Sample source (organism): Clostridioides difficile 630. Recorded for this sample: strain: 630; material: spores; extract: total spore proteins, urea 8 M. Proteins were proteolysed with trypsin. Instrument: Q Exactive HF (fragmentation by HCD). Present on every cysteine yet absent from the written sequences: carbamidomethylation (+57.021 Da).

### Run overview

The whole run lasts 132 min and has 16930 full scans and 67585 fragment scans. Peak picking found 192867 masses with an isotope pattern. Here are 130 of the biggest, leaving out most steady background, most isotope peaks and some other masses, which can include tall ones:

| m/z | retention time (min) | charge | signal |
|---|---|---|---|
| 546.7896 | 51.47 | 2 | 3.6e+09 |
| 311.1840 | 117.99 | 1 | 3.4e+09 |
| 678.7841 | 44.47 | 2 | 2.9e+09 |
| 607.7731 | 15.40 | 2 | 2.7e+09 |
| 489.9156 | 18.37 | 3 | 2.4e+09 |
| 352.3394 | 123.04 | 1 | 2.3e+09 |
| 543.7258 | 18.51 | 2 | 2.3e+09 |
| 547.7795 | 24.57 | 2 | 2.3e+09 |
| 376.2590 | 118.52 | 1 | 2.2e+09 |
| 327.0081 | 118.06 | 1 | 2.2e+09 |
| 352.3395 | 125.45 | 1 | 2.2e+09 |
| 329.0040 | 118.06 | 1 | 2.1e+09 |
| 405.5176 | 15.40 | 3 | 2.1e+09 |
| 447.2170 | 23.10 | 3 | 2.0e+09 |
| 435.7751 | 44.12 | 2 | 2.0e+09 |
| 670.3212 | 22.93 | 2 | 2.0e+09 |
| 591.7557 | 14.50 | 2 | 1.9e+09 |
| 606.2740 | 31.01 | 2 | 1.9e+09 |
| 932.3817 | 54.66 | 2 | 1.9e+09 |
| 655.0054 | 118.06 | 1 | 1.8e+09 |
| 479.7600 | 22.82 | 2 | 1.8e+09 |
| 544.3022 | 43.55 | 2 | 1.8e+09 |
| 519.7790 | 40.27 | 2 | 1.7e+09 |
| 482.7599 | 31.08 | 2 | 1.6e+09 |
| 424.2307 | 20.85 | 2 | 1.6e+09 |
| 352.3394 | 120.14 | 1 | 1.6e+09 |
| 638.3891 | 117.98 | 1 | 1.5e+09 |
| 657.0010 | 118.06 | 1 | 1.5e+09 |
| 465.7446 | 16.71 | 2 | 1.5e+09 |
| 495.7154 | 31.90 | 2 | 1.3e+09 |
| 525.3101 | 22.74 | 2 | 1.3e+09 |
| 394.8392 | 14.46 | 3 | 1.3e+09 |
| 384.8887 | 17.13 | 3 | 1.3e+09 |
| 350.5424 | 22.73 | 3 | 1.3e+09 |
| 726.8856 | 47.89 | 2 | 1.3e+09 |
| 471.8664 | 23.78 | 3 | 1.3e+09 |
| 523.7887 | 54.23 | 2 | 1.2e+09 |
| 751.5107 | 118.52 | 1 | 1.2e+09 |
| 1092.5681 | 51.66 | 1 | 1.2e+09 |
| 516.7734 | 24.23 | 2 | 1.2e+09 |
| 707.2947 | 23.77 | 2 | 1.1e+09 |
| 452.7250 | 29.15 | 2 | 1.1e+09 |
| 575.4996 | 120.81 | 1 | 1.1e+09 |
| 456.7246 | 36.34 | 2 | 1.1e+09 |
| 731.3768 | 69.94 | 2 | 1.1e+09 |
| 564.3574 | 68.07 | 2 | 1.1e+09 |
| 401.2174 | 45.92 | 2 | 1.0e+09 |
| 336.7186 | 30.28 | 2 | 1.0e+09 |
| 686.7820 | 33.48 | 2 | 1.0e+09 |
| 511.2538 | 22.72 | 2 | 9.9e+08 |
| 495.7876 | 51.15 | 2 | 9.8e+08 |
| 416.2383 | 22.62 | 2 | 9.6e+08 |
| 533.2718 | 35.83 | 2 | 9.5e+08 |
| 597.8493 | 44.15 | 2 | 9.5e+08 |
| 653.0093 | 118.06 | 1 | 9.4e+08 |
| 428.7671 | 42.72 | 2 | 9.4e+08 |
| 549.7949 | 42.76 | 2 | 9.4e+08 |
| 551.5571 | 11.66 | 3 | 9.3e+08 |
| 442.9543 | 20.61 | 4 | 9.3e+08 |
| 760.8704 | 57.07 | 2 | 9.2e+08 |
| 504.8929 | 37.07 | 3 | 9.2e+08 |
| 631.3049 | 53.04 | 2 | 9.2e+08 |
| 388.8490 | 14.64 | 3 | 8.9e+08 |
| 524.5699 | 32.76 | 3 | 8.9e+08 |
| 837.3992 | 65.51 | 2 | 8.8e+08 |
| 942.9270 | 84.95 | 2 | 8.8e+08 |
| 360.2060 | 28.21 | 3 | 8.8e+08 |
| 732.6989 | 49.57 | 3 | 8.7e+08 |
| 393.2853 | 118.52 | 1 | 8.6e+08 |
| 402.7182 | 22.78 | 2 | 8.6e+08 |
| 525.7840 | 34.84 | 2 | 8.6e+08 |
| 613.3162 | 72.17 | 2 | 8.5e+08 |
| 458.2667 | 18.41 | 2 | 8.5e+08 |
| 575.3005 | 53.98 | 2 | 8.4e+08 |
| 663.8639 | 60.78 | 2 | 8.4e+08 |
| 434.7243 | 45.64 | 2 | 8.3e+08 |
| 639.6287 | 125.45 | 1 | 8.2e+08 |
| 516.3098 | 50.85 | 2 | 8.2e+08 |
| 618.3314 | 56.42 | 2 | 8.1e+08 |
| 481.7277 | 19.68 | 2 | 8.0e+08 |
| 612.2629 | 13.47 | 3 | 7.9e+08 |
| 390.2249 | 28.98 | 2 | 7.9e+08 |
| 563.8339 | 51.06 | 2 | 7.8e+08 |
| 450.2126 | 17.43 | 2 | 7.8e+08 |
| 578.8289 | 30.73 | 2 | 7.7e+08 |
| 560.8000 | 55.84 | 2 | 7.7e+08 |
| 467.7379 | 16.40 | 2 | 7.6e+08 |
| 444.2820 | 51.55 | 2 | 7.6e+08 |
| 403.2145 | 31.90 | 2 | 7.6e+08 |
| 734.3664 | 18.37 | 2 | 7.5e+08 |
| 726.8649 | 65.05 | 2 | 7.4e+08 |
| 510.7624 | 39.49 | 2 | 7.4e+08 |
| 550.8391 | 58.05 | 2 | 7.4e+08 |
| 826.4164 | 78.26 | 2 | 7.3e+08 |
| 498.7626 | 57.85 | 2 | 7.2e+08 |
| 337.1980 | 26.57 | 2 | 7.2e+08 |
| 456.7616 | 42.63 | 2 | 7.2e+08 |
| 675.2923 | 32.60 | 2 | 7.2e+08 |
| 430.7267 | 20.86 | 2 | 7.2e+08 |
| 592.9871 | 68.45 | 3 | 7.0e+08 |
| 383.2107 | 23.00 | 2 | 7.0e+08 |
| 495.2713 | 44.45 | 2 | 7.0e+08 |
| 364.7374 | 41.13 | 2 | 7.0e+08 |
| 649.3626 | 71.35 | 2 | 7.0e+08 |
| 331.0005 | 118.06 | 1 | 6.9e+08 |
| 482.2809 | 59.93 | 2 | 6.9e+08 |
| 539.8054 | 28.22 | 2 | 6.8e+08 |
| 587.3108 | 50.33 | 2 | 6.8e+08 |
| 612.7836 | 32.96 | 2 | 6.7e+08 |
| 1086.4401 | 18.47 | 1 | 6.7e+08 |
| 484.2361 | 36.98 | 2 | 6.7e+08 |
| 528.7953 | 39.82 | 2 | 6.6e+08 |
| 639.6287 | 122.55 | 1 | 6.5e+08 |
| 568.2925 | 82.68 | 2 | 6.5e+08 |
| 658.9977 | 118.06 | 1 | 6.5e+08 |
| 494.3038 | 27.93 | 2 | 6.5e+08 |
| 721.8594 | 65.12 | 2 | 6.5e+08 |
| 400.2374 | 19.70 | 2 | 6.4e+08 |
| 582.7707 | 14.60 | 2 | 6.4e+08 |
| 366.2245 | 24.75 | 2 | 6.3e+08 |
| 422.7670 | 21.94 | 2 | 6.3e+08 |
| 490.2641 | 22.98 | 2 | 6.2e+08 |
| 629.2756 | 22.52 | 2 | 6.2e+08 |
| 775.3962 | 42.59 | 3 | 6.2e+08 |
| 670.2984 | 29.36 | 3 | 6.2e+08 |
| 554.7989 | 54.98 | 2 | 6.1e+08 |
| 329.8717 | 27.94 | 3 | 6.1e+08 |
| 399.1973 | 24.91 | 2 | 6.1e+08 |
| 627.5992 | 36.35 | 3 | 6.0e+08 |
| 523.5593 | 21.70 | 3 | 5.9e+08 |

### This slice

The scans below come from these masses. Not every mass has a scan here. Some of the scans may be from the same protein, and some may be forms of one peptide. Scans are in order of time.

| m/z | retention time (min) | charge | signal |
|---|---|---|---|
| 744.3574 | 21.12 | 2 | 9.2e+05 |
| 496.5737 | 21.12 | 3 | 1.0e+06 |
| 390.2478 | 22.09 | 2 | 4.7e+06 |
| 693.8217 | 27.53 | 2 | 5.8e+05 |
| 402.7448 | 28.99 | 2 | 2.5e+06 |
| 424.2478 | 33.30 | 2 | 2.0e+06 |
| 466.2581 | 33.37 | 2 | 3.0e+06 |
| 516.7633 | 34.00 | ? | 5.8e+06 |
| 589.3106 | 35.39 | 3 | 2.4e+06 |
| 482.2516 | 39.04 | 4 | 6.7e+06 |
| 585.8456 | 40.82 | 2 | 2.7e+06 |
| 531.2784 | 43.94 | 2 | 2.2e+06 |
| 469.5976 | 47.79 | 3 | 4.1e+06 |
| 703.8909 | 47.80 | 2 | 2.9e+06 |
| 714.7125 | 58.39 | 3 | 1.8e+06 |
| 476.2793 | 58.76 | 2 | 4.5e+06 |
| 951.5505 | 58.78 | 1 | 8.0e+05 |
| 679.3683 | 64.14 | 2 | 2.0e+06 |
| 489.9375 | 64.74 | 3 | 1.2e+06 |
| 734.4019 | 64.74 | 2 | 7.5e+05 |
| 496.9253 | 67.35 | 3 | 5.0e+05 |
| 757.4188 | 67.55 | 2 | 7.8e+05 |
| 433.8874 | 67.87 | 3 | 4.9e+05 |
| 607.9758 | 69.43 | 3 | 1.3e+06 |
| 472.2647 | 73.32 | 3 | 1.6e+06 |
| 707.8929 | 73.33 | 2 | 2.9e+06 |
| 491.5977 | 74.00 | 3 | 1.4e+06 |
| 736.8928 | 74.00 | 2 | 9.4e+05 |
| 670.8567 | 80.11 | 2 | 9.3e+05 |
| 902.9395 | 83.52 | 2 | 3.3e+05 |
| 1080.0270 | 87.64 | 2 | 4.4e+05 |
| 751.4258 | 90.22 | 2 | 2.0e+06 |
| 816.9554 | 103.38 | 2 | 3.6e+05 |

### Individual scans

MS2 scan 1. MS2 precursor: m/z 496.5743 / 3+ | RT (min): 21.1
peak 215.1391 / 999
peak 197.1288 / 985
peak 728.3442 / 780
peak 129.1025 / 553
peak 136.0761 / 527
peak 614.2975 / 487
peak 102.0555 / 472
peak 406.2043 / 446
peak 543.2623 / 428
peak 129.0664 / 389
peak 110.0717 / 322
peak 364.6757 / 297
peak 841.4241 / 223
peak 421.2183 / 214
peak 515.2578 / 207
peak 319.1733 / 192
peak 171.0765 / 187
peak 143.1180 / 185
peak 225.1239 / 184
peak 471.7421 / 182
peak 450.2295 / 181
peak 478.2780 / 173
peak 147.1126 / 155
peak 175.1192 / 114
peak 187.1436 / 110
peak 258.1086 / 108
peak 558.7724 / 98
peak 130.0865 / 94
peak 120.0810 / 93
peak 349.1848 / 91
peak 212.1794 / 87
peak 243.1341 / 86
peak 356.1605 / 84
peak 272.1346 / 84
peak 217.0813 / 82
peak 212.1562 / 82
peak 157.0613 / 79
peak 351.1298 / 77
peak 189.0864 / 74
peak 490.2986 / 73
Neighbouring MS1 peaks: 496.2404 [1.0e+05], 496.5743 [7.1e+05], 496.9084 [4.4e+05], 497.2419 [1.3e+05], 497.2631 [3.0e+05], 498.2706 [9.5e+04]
Hits:
#1 EIESSTLNAHSSGR (99%)
Peak annotations:
102.0555  a1
110.0717  immonium H
171.0765  int(ST-H2O)
175.1192  y1
189.0864  int(ST)
215.1391  a2
217.0813  int(ES)
225.1239  b2-H2O
243.1341  b2
272.1346  y5++
319.1733  y3
356.1605  y7-NH3++
364.6757  y7++
406.2043  y4
421.2183  y8++
471.7421  y9++
515.2578  y10++
543.2623  y5
558.7724  y11++
614.2975  y6
728.3442  y7
841.4241  y8

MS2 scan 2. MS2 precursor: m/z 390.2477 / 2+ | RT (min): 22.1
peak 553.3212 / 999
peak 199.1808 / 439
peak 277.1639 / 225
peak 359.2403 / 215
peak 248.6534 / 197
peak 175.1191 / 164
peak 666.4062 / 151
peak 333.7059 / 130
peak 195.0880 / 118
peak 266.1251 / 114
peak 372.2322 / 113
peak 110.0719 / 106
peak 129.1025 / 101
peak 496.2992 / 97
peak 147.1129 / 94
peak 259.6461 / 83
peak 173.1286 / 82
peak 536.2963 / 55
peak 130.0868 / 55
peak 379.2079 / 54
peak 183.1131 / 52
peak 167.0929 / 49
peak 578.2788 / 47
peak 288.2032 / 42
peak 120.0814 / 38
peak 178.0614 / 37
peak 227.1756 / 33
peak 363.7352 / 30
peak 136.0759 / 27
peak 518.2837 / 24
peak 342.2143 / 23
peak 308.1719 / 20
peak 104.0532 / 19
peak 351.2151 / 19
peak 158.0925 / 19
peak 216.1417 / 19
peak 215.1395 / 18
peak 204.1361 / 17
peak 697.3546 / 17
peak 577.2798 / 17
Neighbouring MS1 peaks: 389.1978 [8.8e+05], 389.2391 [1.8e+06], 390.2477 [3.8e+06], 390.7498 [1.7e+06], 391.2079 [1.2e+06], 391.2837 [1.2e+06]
Hits:
#1 LIGHALR (99%)
Peak annotations:
110.0719  immonium H
158.0925  y1-NH3
167.0929  int(GH-CO)
175.1191  y1
195.0880  int(GH)
199.1808  a2
227.1756  b2
248.6534  y4++
266.1251  int(GHA)
277.1639  y5++
288.2032  y2
308.1719  int(IGH)
333.7059  y6++
342.2143  y3-NH3
359.2403  y3
379.2079  int(IGHA)
496.2992  y4
536.2963  y5-NH3
553.3212  y5
666.4062  y6

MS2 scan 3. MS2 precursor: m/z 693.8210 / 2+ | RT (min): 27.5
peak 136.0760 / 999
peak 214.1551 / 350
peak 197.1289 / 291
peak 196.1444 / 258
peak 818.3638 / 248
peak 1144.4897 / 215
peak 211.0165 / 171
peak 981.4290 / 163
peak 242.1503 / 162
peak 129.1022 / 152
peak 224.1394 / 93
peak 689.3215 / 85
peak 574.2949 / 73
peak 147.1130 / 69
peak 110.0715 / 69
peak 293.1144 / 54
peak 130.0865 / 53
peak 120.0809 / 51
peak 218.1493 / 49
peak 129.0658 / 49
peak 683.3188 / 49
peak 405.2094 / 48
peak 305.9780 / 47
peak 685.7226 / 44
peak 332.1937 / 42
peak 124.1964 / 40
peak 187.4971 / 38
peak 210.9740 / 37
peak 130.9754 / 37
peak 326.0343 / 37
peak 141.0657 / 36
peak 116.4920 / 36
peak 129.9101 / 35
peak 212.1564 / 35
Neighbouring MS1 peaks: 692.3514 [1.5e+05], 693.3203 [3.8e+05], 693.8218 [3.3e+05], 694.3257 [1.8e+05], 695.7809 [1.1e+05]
Hits:
#1 QLYYEDNQNAK with an M+1 precursor (99%)
Peak annotations:
129.1022  y1-H2O
130.0865  y1-NH3
136.0760  immonium Y
147.1130  y1
214.1551  a2
218.1493  y2
224.1394  b2-H2O
242.1503  b2
293.1144  int(YE)
332.1937  y3
405.2094  b3
574.2949  y5
689.3215  y6
818.3638  y7
981.4290  y8
1144.4897  y9

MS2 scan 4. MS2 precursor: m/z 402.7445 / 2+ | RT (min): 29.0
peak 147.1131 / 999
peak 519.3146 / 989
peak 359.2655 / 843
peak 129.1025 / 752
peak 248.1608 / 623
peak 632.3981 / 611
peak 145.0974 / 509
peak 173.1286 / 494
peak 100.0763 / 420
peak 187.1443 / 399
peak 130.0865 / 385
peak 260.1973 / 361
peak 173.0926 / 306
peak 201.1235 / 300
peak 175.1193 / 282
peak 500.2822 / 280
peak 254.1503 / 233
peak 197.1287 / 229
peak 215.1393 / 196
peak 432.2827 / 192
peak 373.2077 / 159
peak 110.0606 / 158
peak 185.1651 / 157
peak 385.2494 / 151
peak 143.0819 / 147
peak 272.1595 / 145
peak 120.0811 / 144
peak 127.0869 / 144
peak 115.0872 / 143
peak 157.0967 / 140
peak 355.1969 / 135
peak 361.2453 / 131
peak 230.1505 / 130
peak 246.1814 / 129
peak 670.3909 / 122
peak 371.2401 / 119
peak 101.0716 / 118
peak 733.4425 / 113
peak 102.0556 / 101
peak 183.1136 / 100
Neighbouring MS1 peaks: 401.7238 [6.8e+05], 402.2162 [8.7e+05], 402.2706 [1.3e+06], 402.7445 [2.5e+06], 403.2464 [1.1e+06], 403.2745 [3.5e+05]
Hits:
#1 ATISAITK (99%)
Peak annotations:
129.1025  y1-H2O
130.0865  y1-NH3
145.0974  a2
147.1131  y1
173.0926  b2
173.1286  int(IS-CO)
183.1136  int(IS-H2O)
187.1443  int(TI-CO)
197.1287  int(TI-H2O)
201.1235  int(IS)
215.1393  int(TI)
230.1505  y2-H2O
248.1608  y2
254.1503  int(ISA-H2O)
272.1595  int(ISA)
355.1969  b4-H2O
361.2453  y3
373.2077  b4
432.2827  y4
519.3146  y5
632.3981  y6
733.4425  y7

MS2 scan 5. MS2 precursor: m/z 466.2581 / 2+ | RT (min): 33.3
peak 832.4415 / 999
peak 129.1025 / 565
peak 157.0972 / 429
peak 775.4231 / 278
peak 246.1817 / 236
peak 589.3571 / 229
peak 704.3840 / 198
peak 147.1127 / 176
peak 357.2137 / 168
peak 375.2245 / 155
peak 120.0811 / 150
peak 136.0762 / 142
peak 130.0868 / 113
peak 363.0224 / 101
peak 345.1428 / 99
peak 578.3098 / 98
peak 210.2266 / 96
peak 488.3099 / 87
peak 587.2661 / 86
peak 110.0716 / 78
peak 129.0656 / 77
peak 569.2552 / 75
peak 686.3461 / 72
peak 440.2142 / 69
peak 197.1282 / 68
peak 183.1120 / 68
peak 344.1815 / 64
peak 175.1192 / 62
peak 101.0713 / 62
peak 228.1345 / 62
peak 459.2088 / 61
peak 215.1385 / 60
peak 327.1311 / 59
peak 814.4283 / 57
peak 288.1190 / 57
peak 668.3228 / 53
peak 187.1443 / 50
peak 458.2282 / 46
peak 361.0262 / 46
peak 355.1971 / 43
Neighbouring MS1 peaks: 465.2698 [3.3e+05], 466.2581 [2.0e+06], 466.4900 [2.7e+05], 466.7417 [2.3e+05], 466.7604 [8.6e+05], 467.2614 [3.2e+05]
Hits:
#1 VGADTIEVK (99%)
Peak annotations:
101.0713  int(GA-CO)
129.0656  int(GA)
129.1025  a2
130.0868  y1-NH3
147.1127  y1
157.0972  b2
187.1443  int(TI-CO)
197.1282  int(TI-H2O)
215.1385  int(TI)
228.1345  b3
246.1817  y2
288.1190  int(ADT)
344.1815  y6-NH3++
345.1428  int(GADT)
357.2137  y3-H2O
375.2245  y3
459.2088  int(DTIE)
488.3099  y4
589.3571  y5
668.3228  b7-H2O
704.3840  y6
775.4231  y7
814.4283  y8-H2O
832.4415  y8

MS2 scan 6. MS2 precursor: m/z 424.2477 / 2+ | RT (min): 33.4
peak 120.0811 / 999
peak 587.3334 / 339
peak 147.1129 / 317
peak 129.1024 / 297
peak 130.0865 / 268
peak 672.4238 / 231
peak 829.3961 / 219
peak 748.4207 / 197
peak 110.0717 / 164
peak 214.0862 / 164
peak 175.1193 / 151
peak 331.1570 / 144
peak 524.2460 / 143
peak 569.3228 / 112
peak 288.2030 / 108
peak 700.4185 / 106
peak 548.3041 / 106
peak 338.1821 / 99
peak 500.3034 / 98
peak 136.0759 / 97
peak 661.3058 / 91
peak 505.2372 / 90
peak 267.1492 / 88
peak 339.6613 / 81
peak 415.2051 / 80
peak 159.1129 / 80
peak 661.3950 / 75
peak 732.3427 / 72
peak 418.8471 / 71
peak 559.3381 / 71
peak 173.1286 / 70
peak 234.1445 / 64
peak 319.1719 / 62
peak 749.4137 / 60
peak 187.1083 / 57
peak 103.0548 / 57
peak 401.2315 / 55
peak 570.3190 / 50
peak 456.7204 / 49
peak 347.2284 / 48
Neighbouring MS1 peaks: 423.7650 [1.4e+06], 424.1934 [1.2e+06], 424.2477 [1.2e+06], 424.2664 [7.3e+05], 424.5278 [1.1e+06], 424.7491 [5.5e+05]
Hits:
#1 VSINSLSK (95%)
Peak annotations:
129.1024  y1-H2O
130.0865  y1-NH3
147.1129  y1
159.1129  a2
187.1083  b2
234.1445  y2
347.2284  y3
548.3041  y5
661.3950  y6
748.4207  y7

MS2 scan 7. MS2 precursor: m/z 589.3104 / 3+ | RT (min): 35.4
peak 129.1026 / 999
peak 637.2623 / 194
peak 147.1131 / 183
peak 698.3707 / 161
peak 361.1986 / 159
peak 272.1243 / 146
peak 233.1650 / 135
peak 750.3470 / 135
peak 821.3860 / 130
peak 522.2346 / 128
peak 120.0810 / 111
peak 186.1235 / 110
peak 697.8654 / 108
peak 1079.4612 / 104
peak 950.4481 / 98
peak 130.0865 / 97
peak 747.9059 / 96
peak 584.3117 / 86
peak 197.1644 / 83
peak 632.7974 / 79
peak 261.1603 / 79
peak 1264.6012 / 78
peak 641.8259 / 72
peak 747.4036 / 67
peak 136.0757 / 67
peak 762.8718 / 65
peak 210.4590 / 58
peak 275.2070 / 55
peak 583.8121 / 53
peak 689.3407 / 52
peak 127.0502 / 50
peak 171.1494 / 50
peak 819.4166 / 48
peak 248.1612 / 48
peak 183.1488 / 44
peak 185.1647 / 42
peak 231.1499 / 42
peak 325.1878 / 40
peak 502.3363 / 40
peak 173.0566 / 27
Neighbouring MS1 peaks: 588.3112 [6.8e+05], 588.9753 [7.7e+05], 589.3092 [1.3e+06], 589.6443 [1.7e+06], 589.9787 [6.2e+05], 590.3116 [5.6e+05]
Hits:
#1 KLFIGKEEAIDNCTK (99%)
Peak annotations:
120.0810  immonium F
129.1026  y1-H2O
130.0865  y1-NH3
147.1131  y1
186.1235  b3-H2O++
248.1612  y2
502.3363  b4
522.2346  y4
632.7974  y11++
637.2623  y5
689.3407  y12++
750.3470  y6
762.8718  y13++
819.4166  y14++
821.3860  y7
1079.4612  y9

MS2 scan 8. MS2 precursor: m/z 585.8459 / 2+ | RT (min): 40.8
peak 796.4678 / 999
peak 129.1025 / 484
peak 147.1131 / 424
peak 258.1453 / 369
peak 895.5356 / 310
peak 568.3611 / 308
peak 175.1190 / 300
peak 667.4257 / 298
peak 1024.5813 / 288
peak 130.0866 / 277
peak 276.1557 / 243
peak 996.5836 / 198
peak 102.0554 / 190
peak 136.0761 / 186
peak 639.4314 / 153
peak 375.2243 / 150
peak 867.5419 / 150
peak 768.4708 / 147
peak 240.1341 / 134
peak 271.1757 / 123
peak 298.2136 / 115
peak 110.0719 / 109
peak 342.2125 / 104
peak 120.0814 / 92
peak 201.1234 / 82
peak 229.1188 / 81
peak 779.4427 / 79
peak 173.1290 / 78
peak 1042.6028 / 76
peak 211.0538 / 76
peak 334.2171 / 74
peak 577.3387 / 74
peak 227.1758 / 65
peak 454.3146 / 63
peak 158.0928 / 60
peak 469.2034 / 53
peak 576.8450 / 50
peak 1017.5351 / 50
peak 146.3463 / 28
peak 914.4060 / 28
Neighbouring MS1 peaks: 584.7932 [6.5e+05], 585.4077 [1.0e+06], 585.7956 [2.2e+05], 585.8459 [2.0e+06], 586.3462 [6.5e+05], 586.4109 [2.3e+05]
Hits:
#1 RALINVEVEK (99%)
Peak annotations:
102.0554  immonium E
129.1025  y1-H2O
130.0866  y1-NH3
147.1131  y1
201.1234  int(VE-CO)
227.1758  int(LI)
229.1188  int(VE)
258.1453  y2-H2O
276.1557  y2
298.2136  int(ALI)
334.2171  b6++
375.2243  y3
454.3146  b4
568.3611  b5
576.8450  precursor-H2O++
577.3387  precursor-NH3++
639.4314  a6
667.4257  b6
768.4708  a7
779.4427  b7-NH3
796.4678  b7
867.5419  a8
895.5356  b8
996.5836  a9
1024.5813  b9

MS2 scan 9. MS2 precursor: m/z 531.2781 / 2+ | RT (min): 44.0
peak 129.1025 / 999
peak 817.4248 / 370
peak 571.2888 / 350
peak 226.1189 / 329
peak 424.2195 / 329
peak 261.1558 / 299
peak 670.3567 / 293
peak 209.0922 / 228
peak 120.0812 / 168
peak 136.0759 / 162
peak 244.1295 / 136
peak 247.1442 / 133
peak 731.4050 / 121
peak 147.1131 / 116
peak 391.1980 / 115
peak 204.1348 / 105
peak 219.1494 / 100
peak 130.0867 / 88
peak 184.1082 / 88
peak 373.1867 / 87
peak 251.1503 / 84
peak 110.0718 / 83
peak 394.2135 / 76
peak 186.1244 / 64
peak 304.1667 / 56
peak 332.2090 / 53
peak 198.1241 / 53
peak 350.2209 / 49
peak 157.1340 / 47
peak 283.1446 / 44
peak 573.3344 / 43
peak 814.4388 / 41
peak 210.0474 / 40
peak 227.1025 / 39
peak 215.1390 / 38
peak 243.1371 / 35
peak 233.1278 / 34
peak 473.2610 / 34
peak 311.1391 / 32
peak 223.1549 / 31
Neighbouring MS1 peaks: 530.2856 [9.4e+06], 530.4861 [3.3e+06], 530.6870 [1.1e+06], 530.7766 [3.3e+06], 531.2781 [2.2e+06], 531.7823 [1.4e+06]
Hits:
#1 DKFVFYGGK with an M+1 precursor (99%)
Peak annotations:
120.0812  immonium F
129.1025  y1-H2O
130.0867  y1-NH3
136.0759  immonium Y
147.1131  y1
186.1244  y2-H2O
204.1348  y2
219.1494  int(FV-CO)
226.1189  b2-H2O
227.1025  b2-NH3
244.1295  b2
247.1442  int(FV)
261.1558  y3
283.1446  int(FY-CO)
311.1391  int(FY)
373.1867  b3-H2O
391.1980  b3
394.2135  int(FVF)
424.2195  y4
473.2610  y8++
571.2888  y5
670.3567  y6
817.4248  y7

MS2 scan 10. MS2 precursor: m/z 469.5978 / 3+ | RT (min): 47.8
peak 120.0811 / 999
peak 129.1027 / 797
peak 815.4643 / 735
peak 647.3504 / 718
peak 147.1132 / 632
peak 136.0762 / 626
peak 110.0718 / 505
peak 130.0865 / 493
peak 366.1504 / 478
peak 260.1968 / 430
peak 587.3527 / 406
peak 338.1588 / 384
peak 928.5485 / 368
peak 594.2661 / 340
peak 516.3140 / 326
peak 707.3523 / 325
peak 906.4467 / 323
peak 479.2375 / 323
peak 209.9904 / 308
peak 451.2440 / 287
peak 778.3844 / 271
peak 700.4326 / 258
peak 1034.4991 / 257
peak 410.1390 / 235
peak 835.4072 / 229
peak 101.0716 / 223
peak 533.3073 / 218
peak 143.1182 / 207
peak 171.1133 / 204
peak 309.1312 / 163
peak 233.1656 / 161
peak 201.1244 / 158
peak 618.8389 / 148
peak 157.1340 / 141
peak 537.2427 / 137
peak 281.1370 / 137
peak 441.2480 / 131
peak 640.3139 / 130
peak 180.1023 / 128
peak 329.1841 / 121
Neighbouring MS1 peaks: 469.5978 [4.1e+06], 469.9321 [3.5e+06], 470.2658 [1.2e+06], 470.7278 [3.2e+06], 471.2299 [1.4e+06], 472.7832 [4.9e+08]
Hits:
#1 LGGGGHIDIAGAQLK (99%)
Peak annotations:
101.0716  immonium Q
110.0718  immonium H
129.1027  y1-H2O
130.0865  y1-NH3
143.1182  a2
147.1132  y1
171.1133  b2
260.1968  y2
309.1312  int(GGGH)
451.2440  a6
479.2375  b6
516.3140  y5
533.3073  y10++
587.3527  y6
618.8389  y13++
647.3504  y14++
700.4326  y7
707.3523  b8
815.4643  y8
928.5485  y9

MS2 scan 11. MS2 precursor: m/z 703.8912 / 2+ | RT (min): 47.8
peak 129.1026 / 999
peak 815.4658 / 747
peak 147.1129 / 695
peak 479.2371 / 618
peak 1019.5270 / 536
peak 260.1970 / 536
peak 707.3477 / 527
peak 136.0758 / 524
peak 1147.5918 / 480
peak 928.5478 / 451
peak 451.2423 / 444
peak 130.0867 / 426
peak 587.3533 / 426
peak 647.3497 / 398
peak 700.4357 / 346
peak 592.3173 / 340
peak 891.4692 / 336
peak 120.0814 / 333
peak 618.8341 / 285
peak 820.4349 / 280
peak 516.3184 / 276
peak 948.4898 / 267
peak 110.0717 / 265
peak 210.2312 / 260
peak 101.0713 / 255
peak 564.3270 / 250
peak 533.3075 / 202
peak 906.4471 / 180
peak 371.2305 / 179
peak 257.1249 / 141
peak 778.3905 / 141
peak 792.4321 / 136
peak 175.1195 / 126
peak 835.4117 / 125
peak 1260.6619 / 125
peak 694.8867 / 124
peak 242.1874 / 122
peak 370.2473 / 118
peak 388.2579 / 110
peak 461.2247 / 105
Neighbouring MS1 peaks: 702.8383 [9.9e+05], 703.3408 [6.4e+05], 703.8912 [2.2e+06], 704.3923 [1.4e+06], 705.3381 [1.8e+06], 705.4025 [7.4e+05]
The same neutral mass as scan 10, at another charge and at about the same time. Shared peaks include scan 10's y5, y6, y7, y8, y9, y10++, y13++ and y14++.
Hits:
#1 LGGGGHIDIAGAQLK (99%)
Peak annotations:
101.0713  immonium Q
110.0717  immonium H
129.1026  y1-H2O
130.0867  y1-NH3
147.1129  y1
242.1874  y2-H2O
257.1249  int(GAQ)
260.1970  y2
370.2473  y3-H2O
371.2305  y3-NH3
388.2579  y3
451.2423  a6
461.2247  b6-H2O
479.2371  b6
516.3184  y5
533.3075  y10++
564.3270  a7
587.3533  y6
592.3173  b7
618.8341  y13++
647.3497  y14++
694.8867  precursor-H2O++
700.4357  y7
707.3477  b8
792.4321  a9
815.4658  y8
820.4349  b9
891.4692  b10
928.5478  y9
948.4898  b11
1019.5270  b12
1147.5918  b13
1260.6619  b14

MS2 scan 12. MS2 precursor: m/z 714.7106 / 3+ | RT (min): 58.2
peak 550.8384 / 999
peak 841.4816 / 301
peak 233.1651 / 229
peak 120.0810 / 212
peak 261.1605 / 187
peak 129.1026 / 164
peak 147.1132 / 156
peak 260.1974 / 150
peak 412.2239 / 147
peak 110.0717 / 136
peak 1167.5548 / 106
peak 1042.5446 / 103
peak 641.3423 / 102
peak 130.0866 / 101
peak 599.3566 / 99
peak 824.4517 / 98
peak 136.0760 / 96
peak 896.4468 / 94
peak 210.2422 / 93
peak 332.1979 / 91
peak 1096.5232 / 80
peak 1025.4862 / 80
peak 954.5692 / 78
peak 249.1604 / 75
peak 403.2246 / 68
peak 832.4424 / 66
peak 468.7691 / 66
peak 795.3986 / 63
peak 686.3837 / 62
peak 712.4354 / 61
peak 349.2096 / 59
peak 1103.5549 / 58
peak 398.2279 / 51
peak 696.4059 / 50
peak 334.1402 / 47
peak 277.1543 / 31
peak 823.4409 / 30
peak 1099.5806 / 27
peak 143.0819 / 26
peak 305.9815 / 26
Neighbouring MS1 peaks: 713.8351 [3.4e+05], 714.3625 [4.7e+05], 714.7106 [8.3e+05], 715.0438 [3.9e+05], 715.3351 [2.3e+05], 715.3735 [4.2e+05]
Hits:
#1 RIESLSHIYPNSPLINCK with an M+1 precursor (85%)
Peak annotations:
110.0717  immonium H
129.1026  y1-H2O
130.0866  y1-NH3
136.0760  immonium Y
147.1132  y1
403.2246  b7-H2O++
412.2239  b7++
468.7691  b8++
599.3566  b5
686.3837  b6
823.4409  b7
824.4517  b7 13C
1042.5446  y9
1099.5806  b9

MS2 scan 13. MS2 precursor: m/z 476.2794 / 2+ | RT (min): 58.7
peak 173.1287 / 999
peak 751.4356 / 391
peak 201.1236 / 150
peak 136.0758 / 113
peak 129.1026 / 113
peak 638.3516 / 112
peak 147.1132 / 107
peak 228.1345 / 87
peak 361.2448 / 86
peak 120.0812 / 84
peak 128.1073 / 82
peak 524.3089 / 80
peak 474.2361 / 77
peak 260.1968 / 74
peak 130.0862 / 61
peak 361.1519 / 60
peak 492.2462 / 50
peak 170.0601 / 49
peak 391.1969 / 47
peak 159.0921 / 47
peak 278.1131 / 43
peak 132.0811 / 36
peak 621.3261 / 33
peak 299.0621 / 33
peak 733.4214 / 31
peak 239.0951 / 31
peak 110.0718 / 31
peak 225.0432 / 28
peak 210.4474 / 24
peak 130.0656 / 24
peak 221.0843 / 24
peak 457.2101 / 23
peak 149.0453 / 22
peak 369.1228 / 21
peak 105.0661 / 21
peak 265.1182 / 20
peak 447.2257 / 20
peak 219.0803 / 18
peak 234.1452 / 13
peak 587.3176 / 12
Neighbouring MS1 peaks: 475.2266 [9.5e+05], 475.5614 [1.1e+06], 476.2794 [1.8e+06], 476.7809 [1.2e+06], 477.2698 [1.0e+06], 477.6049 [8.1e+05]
Hits:
#1 SILNYTLK (98%)
Peak annotations:
129.1026  y1-H2O
130.0862  y1-NH3
136.0758  immonium Y
147.1132  y1
173.1287  a2
201.1236  b2
228.1345  int(LN)
260.1968  y2
265.1182  int(YT)
278.1131  int(NY)
361.2448  y3
391.1969  int(LNY)
492.2462  int(LNYT)
524.3089  y4
621.3261  y5-NH3
638.3516  y5
733.4214  y6-H2O
751.4356  y6

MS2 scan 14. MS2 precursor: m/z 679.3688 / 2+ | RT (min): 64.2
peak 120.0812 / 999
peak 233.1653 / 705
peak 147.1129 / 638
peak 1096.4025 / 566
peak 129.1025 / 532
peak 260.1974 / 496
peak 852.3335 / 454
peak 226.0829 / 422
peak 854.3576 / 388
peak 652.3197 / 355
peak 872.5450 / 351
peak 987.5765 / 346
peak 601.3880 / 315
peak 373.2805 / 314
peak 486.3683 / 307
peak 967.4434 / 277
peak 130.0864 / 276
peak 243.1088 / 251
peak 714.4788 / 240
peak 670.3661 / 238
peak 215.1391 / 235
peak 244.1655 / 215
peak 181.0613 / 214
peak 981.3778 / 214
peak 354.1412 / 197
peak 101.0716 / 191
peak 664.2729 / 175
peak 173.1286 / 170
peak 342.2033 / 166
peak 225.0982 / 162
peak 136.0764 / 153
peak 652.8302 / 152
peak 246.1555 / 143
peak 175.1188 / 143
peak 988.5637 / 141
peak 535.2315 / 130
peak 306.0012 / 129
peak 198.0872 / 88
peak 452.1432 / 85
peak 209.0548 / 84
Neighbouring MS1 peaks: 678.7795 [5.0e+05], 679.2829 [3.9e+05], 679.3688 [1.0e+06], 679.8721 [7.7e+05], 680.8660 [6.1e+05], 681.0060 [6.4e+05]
Hits:
#1 QNQDGTIDIIIK (99%)
Peak annotations:
101.0716  a1
129.1025  y1-H2O
130.0864  y1-NH3
147.1129  y1
215.1391  int(TI)
225.0982  b2-H2O
226.0829  b2-NH3
243.1088  b2
260.1974  y2
342.2033  int(IDI)
354.1412  b3-NH3
373.2805  y3
486.3683  y4
601.3880  y5
670.3661  precursor-H2O++
714.4788  y6
854.3576  b8-H2O
872.5450  y8
967.4434  b9-H2O
987.5765  y9
Probable second peptide in the scan: LFDEGMECEAR (2+), giving y1 175.1188, y2 246.1555, y4 535.2315, y5 664.2729, y7 852.3335, y8 981.3778, y9 1096.4025

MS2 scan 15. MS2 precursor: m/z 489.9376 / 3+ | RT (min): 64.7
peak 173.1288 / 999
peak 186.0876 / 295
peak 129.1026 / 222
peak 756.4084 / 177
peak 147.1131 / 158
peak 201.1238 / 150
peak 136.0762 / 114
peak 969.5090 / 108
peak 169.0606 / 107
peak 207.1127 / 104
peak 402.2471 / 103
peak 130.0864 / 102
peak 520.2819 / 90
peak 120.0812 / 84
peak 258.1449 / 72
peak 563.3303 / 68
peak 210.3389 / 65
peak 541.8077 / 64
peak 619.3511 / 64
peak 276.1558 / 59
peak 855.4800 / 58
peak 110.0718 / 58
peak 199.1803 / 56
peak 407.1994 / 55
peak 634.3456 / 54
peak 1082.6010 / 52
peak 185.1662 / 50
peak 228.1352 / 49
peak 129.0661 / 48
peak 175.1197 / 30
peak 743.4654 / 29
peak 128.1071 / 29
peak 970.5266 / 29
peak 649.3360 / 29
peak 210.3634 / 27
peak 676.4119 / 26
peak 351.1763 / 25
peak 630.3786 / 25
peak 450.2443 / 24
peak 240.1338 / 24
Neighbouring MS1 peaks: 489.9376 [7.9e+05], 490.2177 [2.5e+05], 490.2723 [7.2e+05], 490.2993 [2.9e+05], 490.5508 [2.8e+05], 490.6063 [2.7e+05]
Hits:
#1 SLGQINVHVLMEK (99%)
Peak annotations:
110.0718  immonium H
129.1026  y1-H2O
130.0864  y1-NH3
147.1131  y1
173.1288  a2
186.0876  int(GQ)
201.1238  b2
228.1352  int(IN)
240.1338  b3-H2O
258.1449  b3
276.1558  y2
351.1763  int(NVH)
407.1994  y3
450.2443  int(NVHV)
520.2819  y4
541.8077  y9++
619.3511  y5
634.3456  y11++
756.4084  y6
855.4800  y7
969.5090  y8
1082.6010  y9

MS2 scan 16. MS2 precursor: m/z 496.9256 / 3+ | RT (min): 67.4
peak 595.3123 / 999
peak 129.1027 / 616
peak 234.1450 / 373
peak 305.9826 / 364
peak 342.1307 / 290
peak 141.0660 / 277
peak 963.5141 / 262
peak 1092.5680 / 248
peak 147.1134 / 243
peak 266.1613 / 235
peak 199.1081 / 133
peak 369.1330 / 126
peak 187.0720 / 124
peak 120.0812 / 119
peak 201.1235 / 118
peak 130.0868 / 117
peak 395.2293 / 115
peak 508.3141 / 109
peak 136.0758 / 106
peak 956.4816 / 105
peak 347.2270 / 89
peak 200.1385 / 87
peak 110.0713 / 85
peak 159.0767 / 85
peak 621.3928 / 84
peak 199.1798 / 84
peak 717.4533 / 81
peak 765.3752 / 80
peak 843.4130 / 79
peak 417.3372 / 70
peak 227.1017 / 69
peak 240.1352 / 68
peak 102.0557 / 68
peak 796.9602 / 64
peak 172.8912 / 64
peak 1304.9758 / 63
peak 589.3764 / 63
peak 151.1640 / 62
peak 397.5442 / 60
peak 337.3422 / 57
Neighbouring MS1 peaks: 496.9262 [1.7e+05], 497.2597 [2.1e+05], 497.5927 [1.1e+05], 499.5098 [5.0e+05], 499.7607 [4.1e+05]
Hits:
#1 ADIPEDMKELISK (99%)
Peak annotations:
102.0557  immonium E
129.1027  y1-H2O
130.0868  y1-NH3
147.1134  y1
159.0767  a2
187.0720  b2
199.1081  int(PE-CO)
201.1235  int(IS)
227.1017  int(PE)
234.1450  y2
342.1307  int(PED)
347.2270  y3
595.3123  y10++
717.4533  y6
963.5141  y8
1092.5680  y9

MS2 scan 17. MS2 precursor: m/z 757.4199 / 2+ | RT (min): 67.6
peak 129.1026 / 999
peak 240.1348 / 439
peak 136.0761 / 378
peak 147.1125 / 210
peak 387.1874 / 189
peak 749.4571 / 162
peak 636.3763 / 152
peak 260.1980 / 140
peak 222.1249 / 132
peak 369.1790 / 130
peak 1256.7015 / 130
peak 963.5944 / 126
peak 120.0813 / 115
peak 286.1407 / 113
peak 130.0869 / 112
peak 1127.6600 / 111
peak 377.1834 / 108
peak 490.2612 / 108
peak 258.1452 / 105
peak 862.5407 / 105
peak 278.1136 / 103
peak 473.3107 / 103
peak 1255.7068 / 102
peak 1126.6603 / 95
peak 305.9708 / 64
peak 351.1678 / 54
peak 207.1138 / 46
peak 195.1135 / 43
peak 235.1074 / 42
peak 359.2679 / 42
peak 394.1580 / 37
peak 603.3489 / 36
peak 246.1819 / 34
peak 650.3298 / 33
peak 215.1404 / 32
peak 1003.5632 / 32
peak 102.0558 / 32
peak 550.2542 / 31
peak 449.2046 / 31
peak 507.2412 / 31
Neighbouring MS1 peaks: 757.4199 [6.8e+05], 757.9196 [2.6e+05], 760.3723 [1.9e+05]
Hits:
#1 EKEYTIIYNVIK with an M+1 precursor (99%)
Peak annotations:
102.0558  a1
129.1026  y1-H2O
130.0869  y1-NH3
136.0761  immonium Y
147.1125  y1
215.1404  int(TI)
240.1348  b2-H2O
258.1452  b2
260.1980  y2
278.1136  int(YN)
359.2679  y3
369.1790  b3-H2O
377.1834  int(YNV)
387.1874  b3
473.3107  y4
550.2542  b4
636.3763  y5
749.4571  y6
862.5407  y7
963.5944  y8
1126.6603  y9
1127.6600  y9 13C
1255.7068  y10
1256.7015  y10 13C

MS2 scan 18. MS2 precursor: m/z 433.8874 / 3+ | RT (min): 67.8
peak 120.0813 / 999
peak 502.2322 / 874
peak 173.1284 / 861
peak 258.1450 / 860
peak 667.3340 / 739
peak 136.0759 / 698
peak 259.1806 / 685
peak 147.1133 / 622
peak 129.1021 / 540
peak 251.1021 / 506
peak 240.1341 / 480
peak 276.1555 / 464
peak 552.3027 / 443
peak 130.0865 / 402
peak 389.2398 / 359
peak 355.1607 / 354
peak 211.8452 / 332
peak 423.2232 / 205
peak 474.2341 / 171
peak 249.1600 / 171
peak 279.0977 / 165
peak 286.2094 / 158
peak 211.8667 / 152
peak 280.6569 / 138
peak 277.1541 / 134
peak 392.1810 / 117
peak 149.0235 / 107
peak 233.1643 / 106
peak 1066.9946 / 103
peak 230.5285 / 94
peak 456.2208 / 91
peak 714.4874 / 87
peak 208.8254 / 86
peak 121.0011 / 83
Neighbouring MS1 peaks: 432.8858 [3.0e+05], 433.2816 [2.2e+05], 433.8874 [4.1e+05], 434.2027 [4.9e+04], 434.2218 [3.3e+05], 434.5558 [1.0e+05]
Hits:
#1 EKDFLDYLEK (98%)
Peak annotations:
120.0813  immonium F
129.1021  y1-H2O
130.0865  y1-NH3
136.0759  immonium Y
147.1133  y1
240.1341  b2-H2O
249.1600  int(YL-CO)
251.1021  int(DY-CO)
258.1450  b2
276.1555  y2
277.1541  int(YL)
279.0977  int(DY)
355.1607  b3-H2O
389.2398  y3
392.1810  int(LDY)
502.2322  b4-H2O
552.3027  y4
667.3340  y5

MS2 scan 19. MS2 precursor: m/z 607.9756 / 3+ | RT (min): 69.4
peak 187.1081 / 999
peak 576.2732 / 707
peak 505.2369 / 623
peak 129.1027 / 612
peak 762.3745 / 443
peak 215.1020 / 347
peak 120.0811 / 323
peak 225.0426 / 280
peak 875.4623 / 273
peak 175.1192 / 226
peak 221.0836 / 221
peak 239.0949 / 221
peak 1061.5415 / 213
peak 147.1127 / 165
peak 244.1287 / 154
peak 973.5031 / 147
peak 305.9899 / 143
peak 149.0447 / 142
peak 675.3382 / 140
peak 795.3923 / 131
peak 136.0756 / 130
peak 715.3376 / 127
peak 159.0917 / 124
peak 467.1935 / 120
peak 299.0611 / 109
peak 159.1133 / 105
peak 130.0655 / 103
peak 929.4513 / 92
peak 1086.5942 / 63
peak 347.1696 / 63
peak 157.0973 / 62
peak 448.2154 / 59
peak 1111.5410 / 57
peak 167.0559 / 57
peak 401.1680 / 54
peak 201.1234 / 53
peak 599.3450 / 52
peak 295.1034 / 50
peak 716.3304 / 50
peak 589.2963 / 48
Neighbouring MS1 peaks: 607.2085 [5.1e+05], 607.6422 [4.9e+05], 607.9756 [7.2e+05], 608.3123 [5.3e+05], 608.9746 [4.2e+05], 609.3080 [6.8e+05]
Hits: no confident match

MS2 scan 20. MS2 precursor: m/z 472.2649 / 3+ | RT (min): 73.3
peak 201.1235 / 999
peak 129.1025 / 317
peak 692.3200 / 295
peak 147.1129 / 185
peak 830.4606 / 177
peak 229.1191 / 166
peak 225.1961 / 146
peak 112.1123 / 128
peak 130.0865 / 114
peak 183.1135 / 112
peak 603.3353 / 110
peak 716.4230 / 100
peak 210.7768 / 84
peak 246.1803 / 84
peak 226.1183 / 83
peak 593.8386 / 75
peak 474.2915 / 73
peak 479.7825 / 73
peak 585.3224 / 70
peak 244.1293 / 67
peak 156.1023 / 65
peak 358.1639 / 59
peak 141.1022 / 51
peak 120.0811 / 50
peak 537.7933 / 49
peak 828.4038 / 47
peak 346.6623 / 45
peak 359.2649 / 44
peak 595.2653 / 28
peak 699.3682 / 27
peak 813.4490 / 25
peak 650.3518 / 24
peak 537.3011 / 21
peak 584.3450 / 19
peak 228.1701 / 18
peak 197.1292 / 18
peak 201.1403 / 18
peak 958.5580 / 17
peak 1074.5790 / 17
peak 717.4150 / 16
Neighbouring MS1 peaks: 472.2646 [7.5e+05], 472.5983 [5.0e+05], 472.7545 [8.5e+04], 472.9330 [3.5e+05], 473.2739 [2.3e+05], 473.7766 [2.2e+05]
Hits:
#1 DLLDKNIEDIVK (99%)
Peak annotations:
129.1025  y1-H2O
130.0865  y1-NH3
147.1129  y1
201.1235  a2
228.1701  y2-H2O
229.1191  b2
244.1293  int(DK)
246.1803  y2
358.1639  int(IED)
359.2649  y3
474.2915  y4
479.7825  y8++
537.3011  y9++
585.3224  b5
593.8386  y10++
603.3353  y5
699.3682  b6
716.4230  y6
830.4606  y7
958.5580  y8

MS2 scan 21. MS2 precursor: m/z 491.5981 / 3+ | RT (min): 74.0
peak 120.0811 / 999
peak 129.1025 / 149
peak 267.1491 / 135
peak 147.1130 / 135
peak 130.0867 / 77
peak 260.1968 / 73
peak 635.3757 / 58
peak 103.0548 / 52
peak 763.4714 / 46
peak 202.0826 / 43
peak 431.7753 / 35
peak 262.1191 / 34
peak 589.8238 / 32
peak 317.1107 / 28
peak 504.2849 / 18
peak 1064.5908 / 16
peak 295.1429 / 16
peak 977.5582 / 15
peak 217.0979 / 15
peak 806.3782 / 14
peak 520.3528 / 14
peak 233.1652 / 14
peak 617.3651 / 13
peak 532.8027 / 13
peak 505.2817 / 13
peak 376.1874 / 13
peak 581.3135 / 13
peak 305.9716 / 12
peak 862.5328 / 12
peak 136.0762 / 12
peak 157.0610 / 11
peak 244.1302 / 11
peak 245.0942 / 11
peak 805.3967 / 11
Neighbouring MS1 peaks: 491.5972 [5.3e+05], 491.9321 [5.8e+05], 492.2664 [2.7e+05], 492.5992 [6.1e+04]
Hits:
#1 FFNSDVKDFIIK (99%)
Peak annotations:
120.0811  immonium F
129.1025  y1-H2O
130.0867  y1-NH3
147.1130  y1
202.0826  int(NS)
244.1302  int(KD)
260.1968  y2
262.1191  int(FN)
267.1491  a2
295.1429  b2
317.1107  int(NSD)
376.1874  int(DFI)
431.7753  y7++
504.2849  int(KDFI)
520.3528  y4
532.8027  y9++
581.3135  y10-NH3++
589.8238  y10++
617.3651  y5-H2O
635.3757  y5
763.4714  y6
862.5328  y7
977.5582  y8
1064.5908  y9

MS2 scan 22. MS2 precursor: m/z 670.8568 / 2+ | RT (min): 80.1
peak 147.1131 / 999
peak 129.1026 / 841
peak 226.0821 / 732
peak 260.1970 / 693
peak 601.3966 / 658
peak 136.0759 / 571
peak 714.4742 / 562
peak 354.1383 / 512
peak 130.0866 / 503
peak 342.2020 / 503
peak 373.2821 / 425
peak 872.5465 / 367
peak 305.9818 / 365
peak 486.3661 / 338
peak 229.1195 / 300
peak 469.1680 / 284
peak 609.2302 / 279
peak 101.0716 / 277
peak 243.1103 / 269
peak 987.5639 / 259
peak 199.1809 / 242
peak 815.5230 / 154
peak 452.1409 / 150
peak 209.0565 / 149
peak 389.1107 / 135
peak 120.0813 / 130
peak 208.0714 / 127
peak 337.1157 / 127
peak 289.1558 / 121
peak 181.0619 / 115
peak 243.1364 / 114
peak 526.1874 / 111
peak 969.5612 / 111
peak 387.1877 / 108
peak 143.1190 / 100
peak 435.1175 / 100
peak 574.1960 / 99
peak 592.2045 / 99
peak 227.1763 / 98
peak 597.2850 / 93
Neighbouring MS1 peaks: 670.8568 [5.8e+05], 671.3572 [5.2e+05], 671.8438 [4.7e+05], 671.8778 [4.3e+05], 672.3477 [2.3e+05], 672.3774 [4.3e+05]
Against scan 14, the neutral mass is about 17.02 Da lighter. The peaks in common include scan 14's y1, y2, y3, y4, y5, y6, y8 and y9. Shifted by that mass: scan 14's b2 to 226.0821.
Hits:
#1 [Gln->pyro-Glu]-QNQDGTIDIIIK (99%)
Peak annotations:
101.0716  immonium Q
129.1026  y1-H2O
130.0866  y1-NH3
147.1131  y1
199.1809  int(II-CO)
208.0714  b2-H2O
209.0565  b2-NH3
226.0821  b2
227.1763  int(II)
229.1195  int(ID)
243.1103  int(NQ)
260.1970  y2
337.1157  b3-NH3
342.2020  int(IDI)
354.1383  b3
373.2821  y3
387.1877  int(DGTI)
452.1409  b4-NH3
469.1680  b4
486.3661  y4
526.1874  b5
601.3966  y5
609.2302  b6-H2O
714.4742  y6
815.5230  y7
872.5465  y8
969.5612  y9-H2O
987.5639  y9

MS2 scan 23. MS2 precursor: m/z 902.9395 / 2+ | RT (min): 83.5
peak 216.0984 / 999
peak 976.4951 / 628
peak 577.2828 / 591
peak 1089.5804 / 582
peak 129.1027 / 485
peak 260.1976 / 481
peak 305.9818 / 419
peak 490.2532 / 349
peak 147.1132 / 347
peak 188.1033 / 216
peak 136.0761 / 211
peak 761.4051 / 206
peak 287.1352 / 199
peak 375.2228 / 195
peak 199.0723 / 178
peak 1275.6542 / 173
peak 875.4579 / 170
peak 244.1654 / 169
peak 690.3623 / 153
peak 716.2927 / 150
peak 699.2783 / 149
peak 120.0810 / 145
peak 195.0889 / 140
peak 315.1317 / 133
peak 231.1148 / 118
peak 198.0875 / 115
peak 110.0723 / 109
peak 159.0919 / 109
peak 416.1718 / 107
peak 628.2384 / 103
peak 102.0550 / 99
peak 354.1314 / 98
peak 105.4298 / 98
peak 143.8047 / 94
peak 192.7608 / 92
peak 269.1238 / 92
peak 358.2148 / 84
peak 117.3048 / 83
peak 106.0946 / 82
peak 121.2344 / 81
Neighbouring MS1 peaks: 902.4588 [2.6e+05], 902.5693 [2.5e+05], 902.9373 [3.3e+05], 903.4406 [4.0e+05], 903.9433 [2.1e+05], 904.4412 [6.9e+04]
Hits:
#1 NTAENWITNALSN[Deamidated]DIK (99%)
Peak annotations:
102.0550  immonium E
129.1027  y1-H2O
147.1132  y1
159.0919  immonium W
188.1033  a2
198.0875  b2-H2O
199.0723  b2-NH3
216.0984  b2
260.1976  y2
269.1238  b3-H2O
287.1352  b3
315.1317  int(AEN)
375.2228  y3
416.1718  b4
490.2532  y4
577.2828  y5
690.3623  y6
699.2783  b6-NH3
716.2927  b6
761.4051  y7
875.4579  y8
976.4951  y9
1089.5804  y10
1275.6542  y11

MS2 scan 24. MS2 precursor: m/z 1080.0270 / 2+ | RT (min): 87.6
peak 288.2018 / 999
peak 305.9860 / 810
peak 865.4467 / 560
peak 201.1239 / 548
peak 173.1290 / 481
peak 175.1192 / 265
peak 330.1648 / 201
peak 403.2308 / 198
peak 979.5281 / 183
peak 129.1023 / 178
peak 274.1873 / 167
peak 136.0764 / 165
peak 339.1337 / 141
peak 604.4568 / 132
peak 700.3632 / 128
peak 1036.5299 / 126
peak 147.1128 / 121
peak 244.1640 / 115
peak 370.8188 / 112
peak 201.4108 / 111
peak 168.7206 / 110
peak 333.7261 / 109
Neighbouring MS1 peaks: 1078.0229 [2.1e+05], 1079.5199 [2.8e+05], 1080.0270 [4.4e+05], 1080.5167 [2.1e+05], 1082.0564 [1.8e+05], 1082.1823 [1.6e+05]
Hits:
#1 SLEYTNENTQISDFIDLR with an M+1 precursor (85%)
Peak annotations:
136.0764  immonium Y
173.1290  a2
175.1192  y1
201.1239  b2
288.2018  y2
330.1648  b3
403.2308  y3
865.4467  y7

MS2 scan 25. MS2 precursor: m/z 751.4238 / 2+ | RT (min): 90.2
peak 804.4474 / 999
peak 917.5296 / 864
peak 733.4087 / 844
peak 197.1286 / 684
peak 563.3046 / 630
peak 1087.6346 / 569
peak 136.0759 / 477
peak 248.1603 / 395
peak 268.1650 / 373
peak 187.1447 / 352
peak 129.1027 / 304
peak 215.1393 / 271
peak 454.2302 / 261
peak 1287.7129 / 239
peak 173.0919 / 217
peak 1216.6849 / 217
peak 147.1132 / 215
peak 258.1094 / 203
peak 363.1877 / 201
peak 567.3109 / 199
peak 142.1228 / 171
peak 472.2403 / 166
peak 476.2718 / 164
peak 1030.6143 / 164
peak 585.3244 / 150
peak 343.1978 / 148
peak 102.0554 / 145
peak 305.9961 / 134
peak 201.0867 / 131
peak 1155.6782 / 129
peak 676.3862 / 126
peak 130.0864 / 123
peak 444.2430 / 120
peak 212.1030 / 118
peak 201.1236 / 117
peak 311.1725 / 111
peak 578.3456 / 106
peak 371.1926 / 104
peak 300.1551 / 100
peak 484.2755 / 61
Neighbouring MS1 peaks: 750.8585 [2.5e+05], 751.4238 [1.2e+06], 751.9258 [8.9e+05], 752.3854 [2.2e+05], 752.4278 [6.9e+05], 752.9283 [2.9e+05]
Hits:
#1 LTAEGLLAGISLDTK (99%)
Peak annotations:
102.0554  immonium E
129.1027  y1-H2O
130.0864  y1-NH3
147.1132  y1
173.0919  int(TA)
187.1447  a2
197.1286  b2-H2O
201.0867  int(AE)
201.1236  int(IS)
215.1393  b2
248.1603  y2
258.1094  int(AEG)
268.1650  b3-H2O
300.1551  int(EGL)
363.1877  y3
371.1926  int(AEGL)
444.2430  a5
454.2302  b5-H2O
472.2403  b5
476.2718  y4
563.3046  y5
567.3109  b6-H2O
585.3244  b6
676.3862  y6
733.4087  y7
804.4474  y8
917.5296  y9
1030.6143  y10
1087.6346  y11
1216.6849  y12
1287.7129  y13

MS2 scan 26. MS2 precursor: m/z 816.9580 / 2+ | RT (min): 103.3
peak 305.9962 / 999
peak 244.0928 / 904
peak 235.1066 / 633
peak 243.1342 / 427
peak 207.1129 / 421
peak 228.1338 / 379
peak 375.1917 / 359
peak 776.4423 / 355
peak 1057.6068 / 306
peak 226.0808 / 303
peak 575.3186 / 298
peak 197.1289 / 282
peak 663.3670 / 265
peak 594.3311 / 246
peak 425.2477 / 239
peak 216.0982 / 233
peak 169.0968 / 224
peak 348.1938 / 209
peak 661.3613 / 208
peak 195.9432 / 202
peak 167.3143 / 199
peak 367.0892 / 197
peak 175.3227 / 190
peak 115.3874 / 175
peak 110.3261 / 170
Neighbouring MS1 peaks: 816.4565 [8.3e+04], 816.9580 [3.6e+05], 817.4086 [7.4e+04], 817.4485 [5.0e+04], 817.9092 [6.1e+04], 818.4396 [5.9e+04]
Hits:
#1 SFLNIQNLTLINEI with an M+1 precursor (65%)
Peak annotations:
207.1129  a2
235.1066  b2
243.1342  y2-H2O
348.1938  b3
375.1917  y3
575.3186  b5
1057.6068  y9

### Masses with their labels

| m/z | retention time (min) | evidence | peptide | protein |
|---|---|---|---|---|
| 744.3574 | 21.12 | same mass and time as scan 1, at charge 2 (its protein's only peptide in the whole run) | EIESSTLNAHSSGR | ROK protein (Q185Y3) (rests on one peptide) |
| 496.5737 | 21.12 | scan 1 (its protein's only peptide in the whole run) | EIESSTLNAHSSGR | ROK protein (Q185Y3) (rests on one peptide) |
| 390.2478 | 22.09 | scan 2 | LIGHALR | Cyclic-di-AMP phosphodiesterase (Q181R1) |
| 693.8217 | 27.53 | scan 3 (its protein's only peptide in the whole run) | QLYYEDNQNAK with an M+1 precursor | xylR (rests on one peptide) |
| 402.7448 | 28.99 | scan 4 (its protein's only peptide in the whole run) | ATISAITK | xylR (rests on one peptide) |
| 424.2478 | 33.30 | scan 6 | VSINSLSK | Uncharacterized protein (F3Y5Y4) |
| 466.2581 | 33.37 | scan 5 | VGADTIEVK | Cyclic-di-AMP phosphodiesterase (Q181R1) |
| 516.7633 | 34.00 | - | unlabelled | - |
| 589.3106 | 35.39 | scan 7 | KLFIGKEEAIDNCTK | Cyclic-di-AMP phosphodiesterase (Q181R1) |
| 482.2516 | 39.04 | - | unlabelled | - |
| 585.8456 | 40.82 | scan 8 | RALINVEVEK | Cyclic-di-AMP phosphodiesterase (Q181R1) |
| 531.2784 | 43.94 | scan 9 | DKFVFYGGK with an M+1 precursor | Cyclic-di-AMP phosphodiesterase (Q181R1) |
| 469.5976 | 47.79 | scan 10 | LGGGGHIDIAGAQLK | Cyclic-di-AMP phosphodiesterase (Q181R1) |
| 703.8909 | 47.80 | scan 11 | LGGGGHIDIAGAQLK | Cyclic-di-AMP phosphodiesterase (Q181R1) |
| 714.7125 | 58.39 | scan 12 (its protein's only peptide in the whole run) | RIESLSHIYPNSPLINCK with an M+1 precursor | ROK protein (Q185Y3) (rests on one peptide) |
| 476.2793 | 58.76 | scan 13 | SILNYTLK | 37-kD nucleoid-associated bacterial protein (Q18AR5) |
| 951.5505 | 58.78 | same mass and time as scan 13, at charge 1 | SILNYTLK | 37-kD nucleoid-associated bacterial protein (Q18AR5) |
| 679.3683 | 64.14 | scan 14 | QNQDGTIDIIIK | 37-kD nucleoid-associated bacterial protein (Q18AR5) |
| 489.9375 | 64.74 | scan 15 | SLGQINVHVLMEK | Cyclic-di-AMP phosphodiesterase (Q181R1) |
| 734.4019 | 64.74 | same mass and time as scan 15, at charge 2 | SLGQINVHVLMEK | Cyclic-di-AMP phosphodiesterase (Q181R1) |
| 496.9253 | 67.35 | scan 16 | ADIPEDMKELISK | Pseudouridine synthase (Q18AQ9) |
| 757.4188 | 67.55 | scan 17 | EKEYTIIYNVIK with an M+1 precursor | Cyclic-di-AMP phosphodiesterase (Q181R1) |
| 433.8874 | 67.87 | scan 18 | EKDFLDYLEK | Uncharacterized protein (F3Y5Y4) |
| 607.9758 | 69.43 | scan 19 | unlabelled | - |
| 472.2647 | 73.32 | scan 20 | DLLDKNIEDIVK | Cyclic-di-AMP phosphodiesterase (Q181R1) |
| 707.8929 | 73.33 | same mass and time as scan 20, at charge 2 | DLLDKNIEDIVK | Cyclic-di-AMP phosphodiesterase (Q181R1) |
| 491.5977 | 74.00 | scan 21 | FFNSDVKDFIIK | Cyclic-di-AMP phosphodiesterase (Q181R1) |
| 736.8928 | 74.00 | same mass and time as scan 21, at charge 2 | FFNSDVKDFIIK | Cyclic-di-AMP phosphodiesterase (Q181R1) |
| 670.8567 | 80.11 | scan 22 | [Gln->pyro-Glu]-QNQDGTIDIIIK | 37-kD nucleoid-associated bacterial protein (Q18AR5) |
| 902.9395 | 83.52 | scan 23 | NTAENWITNALSN[Deamidated]DIK | 37-kD nucleoid-associated bacterial protein (Q18AR5) |
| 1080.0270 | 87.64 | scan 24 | SLEYTNENTQISDFIDLR with an M+1 precursor | Uncharacterized protein (F3Y5Y4) |
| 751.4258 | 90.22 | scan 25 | LTAEGLLAGISLDTK | Cyclic-di-AMP phosphodiesterase (Q181R1) |
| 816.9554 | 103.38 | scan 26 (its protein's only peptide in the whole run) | SFLNIQNLTLINEI with an M+1 precursor (uncertain) | xylR, if the peptide is right (rests on one peptide) |

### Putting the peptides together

- Scans 1 and 12: 2 peptides of ROK protein (CD630_21940, Q185Y3). These scans cover residues 62-75 and 277-294 of its 404 residues.
- Scans 2, 5, 7, 8, 9, 10, 11, 15, 17, 20, 21 and 25: 11 peptides of Cyclic-di-AMP phosphodiesterase (CD630_36590, Q181R1). These scans cover residues 111-122, 144-155, 210-219, 315-323, 337-343, 408-422, 497-511, 531-539, 541-552 and 614-641 of its 664 residues.
- Scans 3 and 4: 2 peptides of Transcriptional regulator, Xylose repressor (xylR, Q184Q4). These scans cover residues 40-47 and 285-295 of its 386 residues. Scan 26 may belong here too.
- Scans 6, 18 and 24: 3 peptides of Uncharacterized protein (CD630_07121, F3Y5Y4). These scans cover residues 7-14, 23-40 and 55-64 of its 68 residues.
- Scans 13, 14, 22 and 23: 3 peptides of 37-kD nucleoid-associated bacterial protein (CD630_10610, Q18AR5). These scans cover residues 211-226, 233-240 and 318-329 of its 337 residues.